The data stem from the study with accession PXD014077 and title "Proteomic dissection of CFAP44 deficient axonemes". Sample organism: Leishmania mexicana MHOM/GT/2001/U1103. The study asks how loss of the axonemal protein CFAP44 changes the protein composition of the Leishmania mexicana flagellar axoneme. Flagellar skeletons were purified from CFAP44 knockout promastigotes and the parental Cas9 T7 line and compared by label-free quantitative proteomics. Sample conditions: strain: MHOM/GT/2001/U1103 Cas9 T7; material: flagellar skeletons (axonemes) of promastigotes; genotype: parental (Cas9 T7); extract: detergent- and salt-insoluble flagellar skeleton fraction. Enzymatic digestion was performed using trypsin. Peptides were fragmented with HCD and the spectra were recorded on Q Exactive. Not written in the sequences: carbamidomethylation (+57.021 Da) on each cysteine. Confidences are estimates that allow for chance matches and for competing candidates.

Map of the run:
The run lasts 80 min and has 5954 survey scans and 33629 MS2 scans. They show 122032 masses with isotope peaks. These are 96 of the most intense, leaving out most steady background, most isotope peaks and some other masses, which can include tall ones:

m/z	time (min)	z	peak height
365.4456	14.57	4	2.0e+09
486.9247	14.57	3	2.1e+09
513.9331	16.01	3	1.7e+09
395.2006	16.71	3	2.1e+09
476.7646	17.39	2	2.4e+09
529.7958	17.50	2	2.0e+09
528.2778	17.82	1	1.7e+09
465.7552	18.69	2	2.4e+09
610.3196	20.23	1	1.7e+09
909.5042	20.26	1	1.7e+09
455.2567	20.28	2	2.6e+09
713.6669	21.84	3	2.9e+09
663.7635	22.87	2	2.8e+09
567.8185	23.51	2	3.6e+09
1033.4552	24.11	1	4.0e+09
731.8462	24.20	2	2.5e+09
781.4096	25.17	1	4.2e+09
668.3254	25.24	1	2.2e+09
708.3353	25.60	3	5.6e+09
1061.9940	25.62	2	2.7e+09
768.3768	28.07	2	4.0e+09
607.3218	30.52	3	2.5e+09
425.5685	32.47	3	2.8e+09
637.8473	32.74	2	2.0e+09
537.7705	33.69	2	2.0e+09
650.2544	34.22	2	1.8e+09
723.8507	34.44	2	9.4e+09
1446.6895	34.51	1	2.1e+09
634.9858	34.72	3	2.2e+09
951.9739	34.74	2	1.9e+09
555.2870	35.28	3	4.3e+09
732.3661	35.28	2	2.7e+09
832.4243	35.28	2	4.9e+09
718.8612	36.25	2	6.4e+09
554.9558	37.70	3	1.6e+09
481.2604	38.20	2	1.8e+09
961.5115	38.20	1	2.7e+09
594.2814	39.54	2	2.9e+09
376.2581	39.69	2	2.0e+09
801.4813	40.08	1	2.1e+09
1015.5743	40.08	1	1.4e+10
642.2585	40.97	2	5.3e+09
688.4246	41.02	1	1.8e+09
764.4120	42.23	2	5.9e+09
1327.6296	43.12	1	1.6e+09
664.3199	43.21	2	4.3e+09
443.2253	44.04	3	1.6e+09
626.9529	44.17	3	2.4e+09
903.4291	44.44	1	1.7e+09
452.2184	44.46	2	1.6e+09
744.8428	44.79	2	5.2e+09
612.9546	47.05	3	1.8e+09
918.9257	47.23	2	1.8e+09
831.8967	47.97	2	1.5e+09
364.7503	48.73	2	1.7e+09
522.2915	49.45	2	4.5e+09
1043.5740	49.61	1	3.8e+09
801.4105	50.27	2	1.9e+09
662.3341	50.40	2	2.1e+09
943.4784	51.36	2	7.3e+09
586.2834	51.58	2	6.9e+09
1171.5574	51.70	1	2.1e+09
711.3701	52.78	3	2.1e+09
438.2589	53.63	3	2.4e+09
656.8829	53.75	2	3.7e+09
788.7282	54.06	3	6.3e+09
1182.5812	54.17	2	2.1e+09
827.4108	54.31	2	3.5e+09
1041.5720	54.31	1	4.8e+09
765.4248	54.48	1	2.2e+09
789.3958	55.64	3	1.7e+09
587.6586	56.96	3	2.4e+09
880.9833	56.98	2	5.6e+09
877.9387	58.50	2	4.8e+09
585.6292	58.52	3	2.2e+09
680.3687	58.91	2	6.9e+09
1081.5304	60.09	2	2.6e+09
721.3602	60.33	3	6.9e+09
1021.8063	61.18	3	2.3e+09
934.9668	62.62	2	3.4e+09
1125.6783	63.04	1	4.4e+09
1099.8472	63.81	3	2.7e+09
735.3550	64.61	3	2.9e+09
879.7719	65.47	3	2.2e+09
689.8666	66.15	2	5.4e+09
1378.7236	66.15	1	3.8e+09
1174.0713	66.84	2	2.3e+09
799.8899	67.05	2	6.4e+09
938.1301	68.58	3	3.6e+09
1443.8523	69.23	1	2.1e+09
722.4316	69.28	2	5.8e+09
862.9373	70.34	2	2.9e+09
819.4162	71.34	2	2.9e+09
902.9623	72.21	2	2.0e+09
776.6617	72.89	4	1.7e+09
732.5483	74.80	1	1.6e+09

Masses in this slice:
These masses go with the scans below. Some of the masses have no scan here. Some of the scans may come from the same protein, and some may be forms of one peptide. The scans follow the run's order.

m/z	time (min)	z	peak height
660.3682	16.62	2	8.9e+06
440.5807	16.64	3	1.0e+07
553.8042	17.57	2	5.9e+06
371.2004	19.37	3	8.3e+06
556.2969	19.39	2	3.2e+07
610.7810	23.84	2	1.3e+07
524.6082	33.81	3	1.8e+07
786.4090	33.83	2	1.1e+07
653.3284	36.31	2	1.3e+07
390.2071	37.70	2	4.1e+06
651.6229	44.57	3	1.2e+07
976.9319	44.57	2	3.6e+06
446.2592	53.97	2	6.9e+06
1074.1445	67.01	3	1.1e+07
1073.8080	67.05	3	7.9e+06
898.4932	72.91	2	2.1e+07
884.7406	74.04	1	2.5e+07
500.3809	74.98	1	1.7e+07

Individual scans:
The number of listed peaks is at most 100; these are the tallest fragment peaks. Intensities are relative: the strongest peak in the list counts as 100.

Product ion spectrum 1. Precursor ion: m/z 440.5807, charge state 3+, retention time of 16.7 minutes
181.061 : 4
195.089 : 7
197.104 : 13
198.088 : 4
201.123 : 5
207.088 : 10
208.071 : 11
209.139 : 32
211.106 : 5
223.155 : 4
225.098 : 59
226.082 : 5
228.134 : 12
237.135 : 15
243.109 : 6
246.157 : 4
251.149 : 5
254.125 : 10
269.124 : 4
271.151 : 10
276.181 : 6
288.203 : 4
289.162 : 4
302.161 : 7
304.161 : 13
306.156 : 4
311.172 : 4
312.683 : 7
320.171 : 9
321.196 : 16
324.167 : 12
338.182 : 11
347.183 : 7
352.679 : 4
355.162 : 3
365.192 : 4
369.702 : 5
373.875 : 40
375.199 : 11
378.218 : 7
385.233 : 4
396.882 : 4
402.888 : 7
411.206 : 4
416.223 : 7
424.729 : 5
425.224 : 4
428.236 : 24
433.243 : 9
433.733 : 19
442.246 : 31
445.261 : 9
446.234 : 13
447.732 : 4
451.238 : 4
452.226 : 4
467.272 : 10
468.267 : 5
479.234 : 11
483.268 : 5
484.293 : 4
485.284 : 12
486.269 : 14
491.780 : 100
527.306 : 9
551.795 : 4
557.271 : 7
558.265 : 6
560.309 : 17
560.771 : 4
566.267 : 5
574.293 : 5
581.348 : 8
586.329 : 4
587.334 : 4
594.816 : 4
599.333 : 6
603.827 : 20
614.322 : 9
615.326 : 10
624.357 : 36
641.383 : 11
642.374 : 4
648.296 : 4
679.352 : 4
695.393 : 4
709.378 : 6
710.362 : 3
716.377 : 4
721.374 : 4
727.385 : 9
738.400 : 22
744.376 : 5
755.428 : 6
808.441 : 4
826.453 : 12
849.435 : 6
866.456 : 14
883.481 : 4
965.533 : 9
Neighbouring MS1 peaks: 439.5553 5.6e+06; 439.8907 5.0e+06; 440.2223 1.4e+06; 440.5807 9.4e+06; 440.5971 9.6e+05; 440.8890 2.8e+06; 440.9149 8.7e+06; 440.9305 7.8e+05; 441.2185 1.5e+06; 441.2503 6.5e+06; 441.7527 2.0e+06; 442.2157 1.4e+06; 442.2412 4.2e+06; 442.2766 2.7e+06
Peak identities: 197.104 [int(SH-CO)], 201.123 [b2], 207.088 [int(SH-H2O)], 209.139 [int(HV-CO)], 225.098 [int(SH)], 228.134 [int(VQ)], 237.135 [int(HV)], 243.109 [int(QN)], 271.151 [int(NR)], 306.156 [int(SHV-H2O)], 311.172 [int(NPV)], 312.683 [y5-NH3++], 320.171 [b3-H2O], 321.196 [y5++], 324.167 [int(SHV)], 338.182 [b3], 365.192 [int(HVQ)], 369.702 [y6-NH3++], 373.875 [y9+++], 378.218 [y6++], 402.888 [y10+++], 428.236 [y3-NH3], 433.733 [y7-NH3++], 442.246 [y7++], 445.261 [y3], 452.226 [int(SHVQ)], 467.272 [int(PVNR)], 479.234 [int(HVQN)], 483.268 [y8-NH3++], 491.780 [y8++], 527.306 [y4-NH3], 551.795 [y9-NH3++], 560.309 [y9++], 594.816 [y10-H2O++], 603.827 [y10++], 624.357 [y5-NH3], 641.383 [y5], 679.352 [b6], 738.400 [y6-NH3], 755.428 [y6], 866.456 [y7-NH3], 883.481 [y7], 965.533 [y8-NH3]
Proposed sequence: LSHVQNPVNRR
Assignment confidence: 0.99
From: Carbamoyl phosphate synthase arginine-specific large chain (LMXM_16_0590, E9AQL8)

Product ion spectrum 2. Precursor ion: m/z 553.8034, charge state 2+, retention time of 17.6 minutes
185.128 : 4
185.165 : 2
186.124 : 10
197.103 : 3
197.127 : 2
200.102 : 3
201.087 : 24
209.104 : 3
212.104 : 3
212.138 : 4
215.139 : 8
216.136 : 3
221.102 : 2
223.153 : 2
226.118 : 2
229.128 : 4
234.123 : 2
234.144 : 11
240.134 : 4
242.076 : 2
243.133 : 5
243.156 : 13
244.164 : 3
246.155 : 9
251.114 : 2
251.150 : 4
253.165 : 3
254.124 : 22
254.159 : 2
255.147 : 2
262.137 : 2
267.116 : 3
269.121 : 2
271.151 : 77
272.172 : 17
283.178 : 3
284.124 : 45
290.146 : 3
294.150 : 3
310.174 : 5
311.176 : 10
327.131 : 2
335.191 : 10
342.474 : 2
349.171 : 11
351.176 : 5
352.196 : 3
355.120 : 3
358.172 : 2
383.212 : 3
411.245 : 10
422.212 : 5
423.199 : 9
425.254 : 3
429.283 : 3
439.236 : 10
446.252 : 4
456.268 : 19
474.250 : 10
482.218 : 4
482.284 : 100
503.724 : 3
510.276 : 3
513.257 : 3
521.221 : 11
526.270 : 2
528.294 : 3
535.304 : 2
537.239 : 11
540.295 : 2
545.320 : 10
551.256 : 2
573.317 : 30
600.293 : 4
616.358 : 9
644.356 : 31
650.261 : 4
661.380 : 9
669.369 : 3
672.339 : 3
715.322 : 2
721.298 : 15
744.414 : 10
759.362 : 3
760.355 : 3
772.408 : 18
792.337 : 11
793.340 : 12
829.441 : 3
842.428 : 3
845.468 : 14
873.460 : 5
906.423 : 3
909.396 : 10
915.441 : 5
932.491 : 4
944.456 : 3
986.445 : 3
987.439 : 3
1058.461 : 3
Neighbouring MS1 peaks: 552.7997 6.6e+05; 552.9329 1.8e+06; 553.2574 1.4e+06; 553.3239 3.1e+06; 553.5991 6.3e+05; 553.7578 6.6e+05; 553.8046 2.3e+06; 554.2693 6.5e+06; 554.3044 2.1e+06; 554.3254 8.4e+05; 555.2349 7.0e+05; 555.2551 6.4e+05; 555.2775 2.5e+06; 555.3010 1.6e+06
Peak identities: 216.136 [y2-H2O], 234.144 [y2], 335.191 [y3], 446.252 [a4], 474.250 [b4], 545.320 [a5], 573.317 [b5], 616.358 [a6], 644.356 [b6], 744.414 [a7], 772.408 [b7], 845.468 [a8], 873.460 [b8], 932.491 [y9-H2O]
Proposed sequence: RMSVVAQTSK
Assignment confidence: 0.65
Alternatives: something unlisted - 0.35
From: Carbamoyl phosphate synthase arginine-specific large chain (LMXM_16_0590, E9AQL8), if the peptide is right

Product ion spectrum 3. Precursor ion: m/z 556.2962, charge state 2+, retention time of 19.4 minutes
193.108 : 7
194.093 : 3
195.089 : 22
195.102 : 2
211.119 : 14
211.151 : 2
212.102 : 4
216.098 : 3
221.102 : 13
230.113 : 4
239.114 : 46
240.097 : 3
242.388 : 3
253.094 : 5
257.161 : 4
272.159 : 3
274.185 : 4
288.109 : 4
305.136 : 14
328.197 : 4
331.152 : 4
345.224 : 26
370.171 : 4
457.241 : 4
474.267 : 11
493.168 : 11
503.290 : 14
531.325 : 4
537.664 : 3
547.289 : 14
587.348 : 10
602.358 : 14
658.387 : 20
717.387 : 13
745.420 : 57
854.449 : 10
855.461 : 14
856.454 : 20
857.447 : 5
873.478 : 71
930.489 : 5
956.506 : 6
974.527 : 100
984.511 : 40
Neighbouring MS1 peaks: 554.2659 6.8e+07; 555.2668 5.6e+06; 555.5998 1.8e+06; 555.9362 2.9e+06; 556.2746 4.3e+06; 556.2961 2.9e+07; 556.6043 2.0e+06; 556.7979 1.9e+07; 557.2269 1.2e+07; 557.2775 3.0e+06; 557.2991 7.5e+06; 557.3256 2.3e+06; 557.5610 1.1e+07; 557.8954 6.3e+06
Peak identities: 211.119 [a2], 212.102 [int(TQ-H2O)], 216.098 [int(QS)], 221.102 [b2-H2O], 230.113 [int(TQ)], 239.114 [b2], 257.161 [y2-NH3], 272.159 [int(SAI)], 274.185 [y2], 328.197 [y3-NH3], 345.224 [y3], 457.241 [y4-NH3], 474.267 [y4], 547.289 [precursor-H2O++], 587.348 [y5], 658.387 [y6], 745.420 [y7], 855.461 [y8-H2O], 856.454 [y8-NH3], 873.478 [y8], 956.506 [y9-H2O], 974.527 [y9]
Proposed sequence: HTQSAIEAVR
Assignment confidence: 0.99
From: Carbamoyl phosphate synthase arginine-specific large chain (LMXM_16_0590, E9AQL8)
Apparently also in the isolation window: QEHDVLGTGR (2+, m/z 556.28): 503.290 [y5], 602.358 [y6], 717.387 [y7], 854.449 [y8]

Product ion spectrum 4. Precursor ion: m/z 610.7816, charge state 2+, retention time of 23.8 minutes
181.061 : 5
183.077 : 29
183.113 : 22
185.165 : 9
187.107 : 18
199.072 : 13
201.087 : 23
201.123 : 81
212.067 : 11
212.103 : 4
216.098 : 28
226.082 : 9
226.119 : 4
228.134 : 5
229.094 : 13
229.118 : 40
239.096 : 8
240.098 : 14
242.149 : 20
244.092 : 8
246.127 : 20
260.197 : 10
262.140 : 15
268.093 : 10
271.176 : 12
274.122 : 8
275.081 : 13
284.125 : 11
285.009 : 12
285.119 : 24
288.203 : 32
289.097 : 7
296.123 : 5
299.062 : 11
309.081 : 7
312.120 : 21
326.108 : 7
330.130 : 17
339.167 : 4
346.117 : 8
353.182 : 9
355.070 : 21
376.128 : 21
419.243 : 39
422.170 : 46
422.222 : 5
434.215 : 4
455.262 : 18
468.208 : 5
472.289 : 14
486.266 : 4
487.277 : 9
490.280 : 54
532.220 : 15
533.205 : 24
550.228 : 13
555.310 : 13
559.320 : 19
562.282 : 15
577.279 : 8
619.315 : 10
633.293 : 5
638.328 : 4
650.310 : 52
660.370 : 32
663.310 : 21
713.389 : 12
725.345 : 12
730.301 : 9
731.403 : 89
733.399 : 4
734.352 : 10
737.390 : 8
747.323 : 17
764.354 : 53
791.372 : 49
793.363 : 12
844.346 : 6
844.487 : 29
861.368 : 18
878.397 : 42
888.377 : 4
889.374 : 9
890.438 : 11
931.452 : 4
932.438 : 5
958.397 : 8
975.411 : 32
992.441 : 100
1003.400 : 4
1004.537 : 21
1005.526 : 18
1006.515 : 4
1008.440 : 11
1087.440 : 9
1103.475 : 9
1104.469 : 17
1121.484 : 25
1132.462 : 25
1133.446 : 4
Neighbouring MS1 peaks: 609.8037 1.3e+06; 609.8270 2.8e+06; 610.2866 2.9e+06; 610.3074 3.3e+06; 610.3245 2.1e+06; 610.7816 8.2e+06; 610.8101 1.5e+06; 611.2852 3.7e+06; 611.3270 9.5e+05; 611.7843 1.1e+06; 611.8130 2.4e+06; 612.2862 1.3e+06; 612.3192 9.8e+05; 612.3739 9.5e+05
Peak identities: 201.123 [a2], 229.118 [b2], 271.176 [y2-NH3], 288.203 [y2], 346.117 [int(NCA)], 419.243 [y3], 490.280 [y4], 650.310 [y5], 747.323 [y6-NH3], 764.354 [y6], 861.368 [y7-NH3], 878.397 [y7], 975.411 [y8-NH3], 992.441 [y8], 1103.475 [y9-H2O], 1121.484 [y9]
Proposed sequence: VENNNCAMLR
Assignment confidence: 0.99
From: Carbamoyl phosphate synthase arginine-specific large chain (LMXM_16_0590, E9AQL8)
Apparently also in the isolation window: TNCIATSPTVR (2+, m/z 610.31): 216.098 [b2], 376.128 [b3], 472.289 [y4], 559.320 [y5], 660.370 [y6], 731.403 [y7], 844.487 [y8]

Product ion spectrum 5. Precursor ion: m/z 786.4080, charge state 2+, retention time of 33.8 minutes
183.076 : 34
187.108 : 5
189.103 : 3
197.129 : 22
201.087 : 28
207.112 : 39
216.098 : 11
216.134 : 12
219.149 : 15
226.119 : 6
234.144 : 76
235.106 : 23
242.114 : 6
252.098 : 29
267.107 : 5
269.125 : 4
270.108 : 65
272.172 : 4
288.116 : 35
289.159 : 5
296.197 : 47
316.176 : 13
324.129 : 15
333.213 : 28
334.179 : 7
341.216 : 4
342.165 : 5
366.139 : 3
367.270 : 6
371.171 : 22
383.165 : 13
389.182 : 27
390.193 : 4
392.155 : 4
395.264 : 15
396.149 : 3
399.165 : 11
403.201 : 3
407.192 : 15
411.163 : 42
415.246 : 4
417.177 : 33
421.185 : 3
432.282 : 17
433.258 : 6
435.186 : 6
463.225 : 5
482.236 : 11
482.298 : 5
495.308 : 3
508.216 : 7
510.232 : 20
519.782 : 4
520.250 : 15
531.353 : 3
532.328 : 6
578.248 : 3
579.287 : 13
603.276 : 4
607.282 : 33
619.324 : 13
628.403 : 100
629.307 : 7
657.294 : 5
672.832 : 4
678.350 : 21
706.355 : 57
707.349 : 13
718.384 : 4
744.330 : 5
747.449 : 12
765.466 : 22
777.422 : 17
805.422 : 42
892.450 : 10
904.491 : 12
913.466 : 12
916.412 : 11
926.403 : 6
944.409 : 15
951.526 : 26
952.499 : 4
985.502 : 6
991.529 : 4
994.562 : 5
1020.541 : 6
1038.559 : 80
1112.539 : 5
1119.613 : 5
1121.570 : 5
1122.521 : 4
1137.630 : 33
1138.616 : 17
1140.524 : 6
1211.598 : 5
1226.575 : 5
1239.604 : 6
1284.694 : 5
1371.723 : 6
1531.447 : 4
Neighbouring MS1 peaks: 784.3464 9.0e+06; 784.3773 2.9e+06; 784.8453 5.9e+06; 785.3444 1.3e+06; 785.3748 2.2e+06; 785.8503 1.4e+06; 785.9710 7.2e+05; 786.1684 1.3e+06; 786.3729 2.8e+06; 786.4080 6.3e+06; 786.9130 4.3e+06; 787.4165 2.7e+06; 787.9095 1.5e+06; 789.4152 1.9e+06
Peak identities: 183.076 [b2-H2O], 187.108 [int(VS)], 197.129 [int(PV)], 201.087 [b2], 207.112 [int(SF-CO)], 216.134 [y2-H2O], 234.144 [y2], 235.106 [int(SF)], 267.107 [int(EH)], 270.108 [b3-H2O], 288.116 [b3], 296.197 [int(PVV)], 324.129 [int(GEH)], 333.213 [y3], 334.179 [int(SFV)], 395.264 [int(PVVV)], 407.192 [a4], 411.163 [int(SGEH)], 417.177 [b4-H2O], 421.185 [int(GEHP)], 432.282 [y4], 433.258 [int(HPVV)], 435.186 [b4], 482.298 [int(PVVVS)], 519.782 [y10++], 531.353 [y5], 603.276 [b6-H2O], 628.403 [y6], 747.449 [y7-H2O], 765.466 [y7], 916.412 [a9], 926.403 [b9-H2O], 944.409 [b9], 951.526 [y9], 1020.541 [y10-H2O], 1038.559 [y10], 1112.539 [a11], 1119.613 [y11-H2O], 1122.521 [b11-H2O], 1137.630 [y11], 1140.524 [b11], 1211.598 [a12], 1239.604 [b12], 1284.694 [y12], 1371.723 [y13]
Proposed sequence: EASFVSGEHPVVVSK
Assignment confidence: 0.99
From: Carbamoyl phosphate synthase arginine-specific large chain (LMXM_16_0590, E9AQL8)

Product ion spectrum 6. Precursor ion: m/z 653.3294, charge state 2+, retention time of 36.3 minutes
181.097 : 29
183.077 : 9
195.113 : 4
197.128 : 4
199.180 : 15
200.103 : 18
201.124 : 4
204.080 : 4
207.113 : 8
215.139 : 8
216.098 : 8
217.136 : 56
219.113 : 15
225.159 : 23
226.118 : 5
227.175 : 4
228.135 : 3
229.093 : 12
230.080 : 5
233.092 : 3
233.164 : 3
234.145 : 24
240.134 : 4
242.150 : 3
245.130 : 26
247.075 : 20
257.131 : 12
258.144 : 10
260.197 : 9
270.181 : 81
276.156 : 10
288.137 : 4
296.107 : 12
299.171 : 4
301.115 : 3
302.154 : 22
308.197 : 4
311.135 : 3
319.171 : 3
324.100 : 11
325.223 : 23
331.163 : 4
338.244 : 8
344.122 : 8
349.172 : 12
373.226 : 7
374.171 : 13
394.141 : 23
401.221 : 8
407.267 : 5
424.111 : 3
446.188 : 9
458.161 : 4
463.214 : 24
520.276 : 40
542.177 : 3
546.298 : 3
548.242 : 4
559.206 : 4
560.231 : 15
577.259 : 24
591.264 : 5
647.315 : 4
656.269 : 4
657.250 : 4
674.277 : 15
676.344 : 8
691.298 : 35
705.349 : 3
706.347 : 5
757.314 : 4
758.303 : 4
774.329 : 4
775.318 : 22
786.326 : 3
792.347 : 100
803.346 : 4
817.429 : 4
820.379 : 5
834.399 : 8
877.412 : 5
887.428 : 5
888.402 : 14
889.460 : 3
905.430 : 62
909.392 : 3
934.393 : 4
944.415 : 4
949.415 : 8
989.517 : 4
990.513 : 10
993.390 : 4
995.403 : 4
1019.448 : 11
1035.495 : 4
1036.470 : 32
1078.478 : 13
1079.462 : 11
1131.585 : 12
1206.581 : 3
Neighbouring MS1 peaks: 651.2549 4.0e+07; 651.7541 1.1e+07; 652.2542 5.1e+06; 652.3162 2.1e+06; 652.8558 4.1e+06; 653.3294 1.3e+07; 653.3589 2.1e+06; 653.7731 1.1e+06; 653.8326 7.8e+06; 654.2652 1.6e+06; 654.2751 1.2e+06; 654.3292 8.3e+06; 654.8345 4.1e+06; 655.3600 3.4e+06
Peak identities: 197.128 [int(IT-H2O)], 215.139 [int(IT)], 216.098 [int(TN)], 217.136 [int(LM-CO)], 229.093 [int(NN)], 234.145 [y2], 245.130 [int(LM)], 270.181 [b3], 302.154 [int(GLM)], 331.163 [y3-H2O], 344.122 [int(NND)], 349.172 [y3], 373.226 [a4], 401.221 [b4], 446.188 [y4-NH3], 458.161 [int(NNND)], 463.214 [y4], 560.231 [y5-NH3], 577.259 [y5], 674.277 [y6-NH3], 691.298 [y6], 774.329 [y7-H2O], 775.318 [y7-NH3], 792.347 [y7], 887.428 [y8-H2O], 888.402 [y8-NH3], 905.430 [y8], 1019.448 [y9-NH3], 1036.470 [y9], 1206.581 [y11]
Proposed sequence: VGLMITNNNDSK
Assignment confidence: 0.99
From: Carbamoyl phosphate synthase arginine-specific large chain (LMXM_16_0590, E9AQL8)

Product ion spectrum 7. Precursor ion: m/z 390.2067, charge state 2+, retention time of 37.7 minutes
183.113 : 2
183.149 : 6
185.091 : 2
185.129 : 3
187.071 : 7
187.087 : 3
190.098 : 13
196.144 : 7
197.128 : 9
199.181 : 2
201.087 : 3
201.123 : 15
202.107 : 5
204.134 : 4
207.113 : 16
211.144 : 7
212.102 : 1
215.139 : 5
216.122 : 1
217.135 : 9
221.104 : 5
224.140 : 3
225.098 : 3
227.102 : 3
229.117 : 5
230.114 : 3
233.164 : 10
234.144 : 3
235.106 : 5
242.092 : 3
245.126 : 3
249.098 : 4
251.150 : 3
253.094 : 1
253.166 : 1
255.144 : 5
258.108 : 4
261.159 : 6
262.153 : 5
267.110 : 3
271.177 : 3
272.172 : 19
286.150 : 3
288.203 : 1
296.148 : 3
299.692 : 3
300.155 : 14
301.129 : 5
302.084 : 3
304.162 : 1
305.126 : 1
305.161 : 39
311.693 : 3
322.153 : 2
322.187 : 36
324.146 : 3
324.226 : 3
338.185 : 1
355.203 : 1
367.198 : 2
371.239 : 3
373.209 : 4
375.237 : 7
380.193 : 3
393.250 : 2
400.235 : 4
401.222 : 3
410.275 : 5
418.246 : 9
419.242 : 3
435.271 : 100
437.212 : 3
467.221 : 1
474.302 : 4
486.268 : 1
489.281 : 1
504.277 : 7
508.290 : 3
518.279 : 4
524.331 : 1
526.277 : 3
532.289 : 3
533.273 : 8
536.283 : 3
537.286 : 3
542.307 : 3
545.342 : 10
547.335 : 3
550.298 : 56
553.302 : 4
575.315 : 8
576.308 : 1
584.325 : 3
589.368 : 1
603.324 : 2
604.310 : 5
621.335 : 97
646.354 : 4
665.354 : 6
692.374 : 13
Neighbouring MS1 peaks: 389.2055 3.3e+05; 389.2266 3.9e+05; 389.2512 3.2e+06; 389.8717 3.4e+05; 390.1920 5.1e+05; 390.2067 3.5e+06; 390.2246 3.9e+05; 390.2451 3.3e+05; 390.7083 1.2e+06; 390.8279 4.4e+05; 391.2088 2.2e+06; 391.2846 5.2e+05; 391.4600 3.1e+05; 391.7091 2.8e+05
Peak identities: 187.071 [int(AD)], 201.123 [int(DL-CO)], 212.102 [b3-H2O], 229.117 [int(DL)], 230.114 [b3], 233.164 [int(LF-CO)], 258.108 [int(AAD)], 261.159 [int(LF)], 300.155 [int(ADL)], 305.161 [y2-NH3], 322.187 [y2], 418.246 [y3-NH3], 435.271 [y3], 532.289 [y4-H2O], 533.273 [y4-NH3], 550.298 [y4], 603.324 [y5-H2O], 604.310 [y5-NH3], 621.335 [y5], 692.374 [y6]
Proposed sequence: SAADLFR
Assignment confidence: 0.99
From: Carbamoyl phosphate synthase arginine-specific large chain (LMXM_16_0590, E9AQL8)

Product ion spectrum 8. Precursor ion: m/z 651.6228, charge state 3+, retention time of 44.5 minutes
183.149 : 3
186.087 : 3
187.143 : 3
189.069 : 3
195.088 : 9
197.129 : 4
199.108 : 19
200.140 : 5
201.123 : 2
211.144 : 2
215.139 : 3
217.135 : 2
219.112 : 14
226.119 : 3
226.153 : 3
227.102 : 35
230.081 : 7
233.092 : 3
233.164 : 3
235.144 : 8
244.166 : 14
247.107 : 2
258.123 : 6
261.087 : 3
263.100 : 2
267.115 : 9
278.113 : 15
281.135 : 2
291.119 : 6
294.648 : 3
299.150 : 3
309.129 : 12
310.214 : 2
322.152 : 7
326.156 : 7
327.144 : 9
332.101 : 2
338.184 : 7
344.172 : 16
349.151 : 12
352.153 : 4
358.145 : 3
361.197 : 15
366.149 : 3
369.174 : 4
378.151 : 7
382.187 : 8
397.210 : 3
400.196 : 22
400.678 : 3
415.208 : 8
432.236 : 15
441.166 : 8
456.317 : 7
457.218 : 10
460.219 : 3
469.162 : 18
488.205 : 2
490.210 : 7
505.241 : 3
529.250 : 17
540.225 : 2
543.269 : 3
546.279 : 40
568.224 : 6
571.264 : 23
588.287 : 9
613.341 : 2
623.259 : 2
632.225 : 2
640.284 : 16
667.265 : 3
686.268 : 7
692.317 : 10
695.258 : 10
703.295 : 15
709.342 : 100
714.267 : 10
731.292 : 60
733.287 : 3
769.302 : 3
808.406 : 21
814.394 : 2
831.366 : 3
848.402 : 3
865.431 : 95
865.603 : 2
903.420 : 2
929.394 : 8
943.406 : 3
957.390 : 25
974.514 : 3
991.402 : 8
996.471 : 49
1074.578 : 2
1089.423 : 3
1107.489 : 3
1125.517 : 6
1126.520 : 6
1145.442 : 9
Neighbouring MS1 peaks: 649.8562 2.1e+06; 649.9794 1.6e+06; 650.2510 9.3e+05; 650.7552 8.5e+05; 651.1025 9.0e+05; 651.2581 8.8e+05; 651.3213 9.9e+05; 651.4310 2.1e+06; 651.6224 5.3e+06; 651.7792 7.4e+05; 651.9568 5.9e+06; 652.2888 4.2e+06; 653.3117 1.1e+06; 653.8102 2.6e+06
Peak identities: 186.087 [int(NA)], 189.069 [int(MG)], 195.088 [int(HG)], 199.108 [int(PE-CO)], 227.102 [int(PE)], 235.144 [a2], 258.123 [int(AW)], 278.113 [int(YN)], 309.129 [int(HGN)], 332.101 [int(GNC)], 344.172 [y2-NH3], 349.151 [int(YNA)], 358.145 [int(PEM)], 361.197 [y2], 366.149 [b6++], 382.187 [b3-H2O], 400.196 [b3], 415.208 [y3-NH3], 432.236 [y3], 457.218 [b4], 469.162 [int(HGNC)], 529.250 [y4-NH3], 543.269 [a5], 546.279 [y4], 571.264 [b5], 692.317 [y5-NH3], 703.295 [a6], 709.342 [y5], 714.267 [b6-NH3], 731.292 [b6], 808.406 [y6], 848.402 [y7-NH3], 865.431 [y7], 929.394 [a8], 957.390 [b8], 996.471 [y8], 1107.489 [y9-H2O], 1125.517 [y9], 1126.520 [y9 isotope], 1145.442 [b10]
Proposed sequence: YVHGNCPEMGVYNAWR
Assignment confidence: 0.99
From: Carbamoyl phosphate synthase arginine-specific large chain (LMXM_16_0590, E9AQL8)

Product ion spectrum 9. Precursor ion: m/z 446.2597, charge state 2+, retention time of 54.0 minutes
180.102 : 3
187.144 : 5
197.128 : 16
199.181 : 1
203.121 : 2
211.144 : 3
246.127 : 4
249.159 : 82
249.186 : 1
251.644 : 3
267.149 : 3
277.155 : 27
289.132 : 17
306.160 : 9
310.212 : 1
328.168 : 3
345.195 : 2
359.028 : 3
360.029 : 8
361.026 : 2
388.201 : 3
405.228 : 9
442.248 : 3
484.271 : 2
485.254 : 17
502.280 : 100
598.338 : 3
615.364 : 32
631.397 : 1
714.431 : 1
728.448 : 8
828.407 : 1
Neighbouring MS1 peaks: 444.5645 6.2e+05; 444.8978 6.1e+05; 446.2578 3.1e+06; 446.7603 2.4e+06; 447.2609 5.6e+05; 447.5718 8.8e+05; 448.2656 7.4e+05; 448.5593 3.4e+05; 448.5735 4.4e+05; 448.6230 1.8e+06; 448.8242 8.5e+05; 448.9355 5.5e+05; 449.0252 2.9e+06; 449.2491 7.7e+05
Peak identities: 197.128 [int(PV)], 211.144 [int(IP)], 249.159 [a2], 251.644 [y4++], 277.155 [b2], 289.132 [y2-NH3], 306.160 [y2], 310.212 [int(IPV)], 328.168 [int(PVM)], 388.201 [y3-NH3], 405.228 [y3], 484.271 [y4-H2O], 485.254 [y4-NH3], 502.280 [y4], 598.338 [y5-NH3], 615.364 [y5], 728.448 [y6]
Proposed sequence: YLIPVMR
Assignment confidence: 0.99
From: Carbamoyl phosphate synthase arginine-specific large chain (LMXM_16_0590, E9AQL8)

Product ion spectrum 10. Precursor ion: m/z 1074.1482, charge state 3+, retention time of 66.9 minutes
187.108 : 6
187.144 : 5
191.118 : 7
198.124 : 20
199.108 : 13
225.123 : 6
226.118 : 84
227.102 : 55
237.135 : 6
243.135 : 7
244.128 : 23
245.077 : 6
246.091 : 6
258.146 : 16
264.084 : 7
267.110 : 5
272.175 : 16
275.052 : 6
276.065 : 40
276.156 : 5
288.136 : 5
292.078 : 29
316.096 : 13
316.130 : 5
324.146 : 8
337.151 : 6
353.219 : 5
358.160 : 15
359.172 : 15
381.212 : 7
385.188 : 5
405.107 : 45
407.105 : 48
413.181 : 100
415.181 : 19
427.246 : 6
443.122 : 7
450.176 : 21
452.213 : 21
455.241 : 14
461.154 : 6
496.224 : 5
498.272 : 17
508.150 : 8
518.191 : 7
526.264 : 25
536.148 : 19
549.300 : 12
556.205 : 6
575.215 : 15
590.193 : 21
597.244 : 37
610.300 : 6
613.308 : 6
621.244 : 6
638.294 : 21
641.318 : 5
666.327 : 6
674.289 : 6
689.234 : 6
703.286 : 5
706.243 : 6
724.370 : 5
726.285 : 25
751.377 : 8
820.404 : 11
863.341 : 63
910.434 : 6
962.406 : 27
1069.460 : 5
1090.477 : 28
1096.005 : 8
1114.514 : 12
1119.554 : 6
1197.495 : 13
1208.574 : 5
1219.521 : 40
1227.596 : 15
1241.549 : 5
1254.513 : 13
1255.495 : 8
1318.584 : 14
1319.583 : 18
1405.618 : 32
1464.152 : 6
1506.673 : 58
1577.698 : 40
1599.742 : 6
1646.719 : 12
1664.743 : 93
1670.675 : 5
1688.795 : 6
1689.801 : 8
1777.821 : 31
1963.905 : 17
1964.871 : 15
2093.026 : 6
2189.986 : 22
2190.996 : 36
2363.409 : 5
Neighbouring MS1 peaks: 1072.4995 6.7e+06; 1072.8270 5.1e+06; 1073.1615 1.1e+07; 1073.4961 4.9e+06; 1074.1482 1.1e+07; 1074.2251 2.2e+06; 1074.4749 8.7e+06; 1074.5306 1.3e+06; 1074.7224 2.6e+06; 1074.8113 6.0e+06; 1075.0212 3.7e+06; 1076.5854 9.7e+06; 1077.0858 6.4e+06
Peak identities: 264.084 [a2], 292.078 [b2], 358.160 [int(DEL)], 405.107 [int(CDE)], 407.105 [b3], 413.181 [int(PEW)], 415.181 [int(DELG)], 450.176 [y3], 452.213 [int(PQPE)], 508.150 [a4], 518.191 [int(CDEL)], 526.264 [int(PEWI)], 536.148 [b4], 597.244 [y4], 638.294 [int(PQPEW)], 706.243 [b6], 726.285 [y5], 751.377 [int(PQPEWI)], 863.341 [y6], 962.406 [y7], 1090.477 [y8], 1219.521 [y9], 1318.584 [y10], 1319.583 [y10 isotope], 1405.618 [y11], 1506.673 [y12], 1577.698 [y13], 1646.719 [y14-H2O], 1664.743 [y14], 1777.821 [y15], 1963.905 [y16], 2189.986 [y18], 2190.996 [y18 isotope]
Proposed sequence: MCDELGVPQPEWISATSVEQVHEFCDR with an M+1 precursor
Assignment confidence: 0.98
From: Carbamoyl phosphate synthase arginine-specific large chain (LMXM_16_0590, E9AQL8)

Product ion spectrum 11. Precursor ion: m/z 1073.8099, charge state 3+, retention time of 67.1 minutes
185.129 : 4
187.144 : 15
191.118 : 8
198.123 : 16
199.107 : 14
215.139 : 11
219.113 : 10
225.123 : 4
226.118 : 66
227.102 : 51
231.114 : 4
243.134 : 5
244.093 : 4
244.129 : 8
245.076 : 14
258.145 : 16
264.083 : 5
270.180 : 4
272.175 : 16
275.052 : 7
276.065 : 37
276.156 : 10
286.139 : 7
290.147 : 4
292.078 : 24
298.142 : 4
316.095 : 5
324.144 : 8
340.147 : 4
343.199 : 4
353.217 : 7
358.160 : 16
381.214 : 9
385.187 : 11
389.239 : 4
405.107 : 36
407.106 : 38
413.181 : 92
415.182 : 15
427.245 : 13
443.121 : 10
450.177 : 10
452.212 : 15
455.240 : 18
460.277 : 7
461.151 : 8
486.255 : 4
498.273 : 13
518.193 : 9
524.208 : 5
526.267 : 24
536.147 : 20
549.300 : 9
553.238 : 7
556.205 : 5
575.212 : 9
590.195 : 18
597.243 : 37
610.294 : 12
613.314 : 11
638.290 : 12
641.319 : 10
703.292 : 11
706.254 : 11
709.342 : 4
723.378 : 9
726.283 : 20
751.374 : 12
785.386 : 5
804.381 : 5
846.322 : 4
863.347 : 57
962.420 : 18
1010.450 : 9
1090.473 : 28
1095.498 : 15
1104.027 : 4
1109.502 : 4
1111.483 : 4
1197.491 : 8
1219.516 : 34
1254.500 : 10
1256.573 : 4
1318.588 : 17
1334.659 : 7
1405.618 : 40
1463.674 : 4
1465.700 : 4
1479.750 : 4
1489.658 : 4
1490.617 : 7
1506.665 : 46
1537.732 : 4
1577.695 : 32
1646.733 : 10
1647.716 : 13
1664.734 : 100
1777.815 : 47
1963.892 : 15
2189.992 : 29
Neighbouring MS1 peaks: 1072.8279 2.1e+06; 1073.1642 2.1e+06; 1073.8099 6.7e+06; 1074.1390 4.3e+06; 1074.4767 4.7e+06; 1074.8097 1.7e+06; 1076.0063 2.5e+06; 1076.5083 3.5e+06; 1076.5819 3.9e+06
Peak identities: 198.123 [int(PQ-CO)], 199.107 [int(PE-CO)], 215.139 [int(EL-CO)], 225.123 [int(EL-H2O)], 226.118 [int(PQ)], 227.102 [int(PE)], 243.134 [int(EL)], 245.076 [int(DE)], 264.083 [a2], 270.180 [int(LGV)], 276.065 [int(CD)], 290.147 [y2], 292.078 [b2], 358.160 [int(DEL)], 405.107 [int(CDE)], 407.106 [b3], 413.181 [int(PEW)], 415.182 [int(DELG)], 450.177 [y3], 452.212 [int(PQPE)], 518.193 [int(CDEL)], 526.267 [int(PEWI)], 536.147 [b4], 597.243 [y4], 638.290 [int(PQPEW)], 706.254 [b6], 726.283 [y5], 751.374 [int(PQPEWI)], 846.322 [y6-NH3], 863.347 [y6], 962.420 [y7], 1090.473 [y8], 1095.498 [y18++], 1219.516 [y9], 1318.588 [y10], 1405.618 [y11], 1506.665 [y12], 1577.695 [y13], 1646.733 [y14-H2O], 1647.716 [y14-NH3], 1664.734 [y14], 1777.815 [y15], 1963.892 [y16], 2189.992 [y18]
Proposed sequence: MCDELGVPQPEWISATSVEQVHEFCDR
Assignment confidence: 0.99
From: Carbamoyl phosphate synthase arginine-specific large chain (LMXM_16_0590, E9AQL8)

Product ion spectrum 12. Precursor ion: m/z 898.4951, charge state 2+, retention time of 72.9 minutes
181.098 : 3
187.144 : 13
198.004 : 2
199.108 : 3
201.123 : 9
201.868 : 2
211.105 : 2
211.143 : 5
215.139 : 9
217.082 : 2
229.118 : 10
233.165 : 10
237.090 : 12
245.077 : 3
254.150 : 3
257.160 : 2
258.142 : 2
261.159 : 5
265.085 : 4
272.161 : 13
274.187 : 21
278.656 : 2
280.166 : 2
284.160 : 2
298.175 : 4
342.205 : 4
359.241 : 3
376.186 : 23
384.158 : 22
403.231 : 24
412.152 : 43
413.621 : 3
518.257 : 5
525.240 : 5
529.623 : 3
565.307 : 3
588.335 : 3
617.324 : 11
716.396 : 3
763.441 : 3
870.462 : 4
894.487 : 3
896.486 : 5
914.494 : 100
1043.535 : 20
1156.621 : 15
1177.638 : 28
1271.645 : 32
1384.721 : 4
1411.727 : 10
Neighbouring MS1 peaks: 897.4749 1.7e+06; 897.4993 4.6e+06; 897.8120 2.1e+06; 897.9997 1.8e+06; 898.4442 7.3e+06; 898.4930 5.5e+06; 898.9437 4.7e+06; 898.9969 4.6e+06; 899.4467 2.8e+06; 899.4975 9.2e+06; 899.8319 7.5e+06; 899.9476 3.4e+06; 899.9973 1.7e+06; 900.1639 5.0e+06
Peak identities: 187.144 [a2], 215.139 [b2], 254.150 [b3-H2O], 272.161 [b3], 359.241 [y3], 716.396 [b7], 763.441 [y7], 894.487 [y8], 1177.638 [y11], 1411.727 [y13]
Proposed sequence: TLGISFPSVMVSAFLAR
Assignment confidence: 0.99
From: Carbamoyl phosphate synthase arginine-specific large chain (LMXM_16_0590, E9AQL8)

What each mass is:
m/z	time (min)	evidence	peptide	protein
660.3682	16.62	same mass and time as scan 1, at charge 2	LSHVQNPVNRR	Carbamoyl phosphate synthase arginine-specific large chain (E9AQL8)
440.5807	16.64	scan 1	LSHVQNPVNRR	Carbamoyl phosphate synthase arginine-specific large chain (E9AQL8)
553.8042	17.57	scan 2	RMSVVAQTSK (uncertain)	Carbamoyl phosphate synthase arginine-specific large chain (E9AQL8), if the peptide is right
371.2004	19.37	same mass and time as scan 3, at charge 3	HTQSAIEAVR	Carbamoyl phosphate synthase arginine-specific large chain (E9AQL8)
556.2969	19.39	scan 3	HTQSAIEAVR	Carbamoyl phosphate synthase arginine-specific large chain (E9AQL8)
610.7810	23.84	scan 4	VENNNCAMLR	Carbamoyl phosphate synthase arginine-specific large chain (E9AQL8)
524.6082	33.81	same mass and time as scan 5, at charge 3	EASFVSGEHPVVVSK	Carbamoyl phosphate synthase arginine-specific large chain (E9AQL8)
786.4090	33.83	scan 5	EASFVSGEHPVVVSK	Carbamoyl phosphate synthase arginine-specific large chain (E9AQL8)
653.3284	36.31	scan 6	VGLMITNNNDSK	Carbamoyl phosphate synthase arginine-specific large chain (E9AQL8)
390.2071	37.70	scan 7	SAADLFR	Carbamoyl phosphate synthase arginine-specific large chain (E9AQL8)
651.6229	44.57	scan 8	YVHGNCPEMGVYNAWR	Carbamoyl phosphate synthase arginine-specific large chain (E9AQL8)
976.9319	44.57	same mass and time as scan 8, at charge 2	YVHGNCPEMGVYNAWR	Carbamoyl phosphate synthase arginine-specific large chain (E9AQL8)
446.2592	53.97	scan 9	YLIPVMR	Carbamoyl phosphate synthase arginine-specific large chain (E9AQL8)
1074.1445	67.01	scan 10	MCDELGVPQPEWISATSVEQVHEFCDR with an M+1 precursor	Carbamoyl phosphate synthase arginine-specific large chain (E9AQL8)
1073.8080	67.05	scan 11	MCDELGVPQPEWISATSVEQVHEFCDR	Carbamoyl phosphate synthase arginine-specific large chain (E9AQL8)
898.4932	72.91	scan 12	TLGISFPSVMVSAFLAR	Carbamoyl phosphate synthase arginine-specific large chain (E9AQL8)
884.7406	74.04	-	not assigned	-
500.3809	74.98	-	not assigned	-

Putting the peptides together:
- Scans 1, 3, 4, 5, 6, 7, 8, 9, 10, 11 and 12: 10 peptides of Carbamoyl phosphate synthase arginine-specific large chain (LMXM_16_0590, E9AQL8). These scans cover residues 1043-1069, 1102-1116, 1219-1235, 1461-1470, 1474-1485, 1565-1571, 1594-1609, 1747-1753, 1772-1781 and 1805-1815 of its 1842 residues. Scan 2 may belong here too.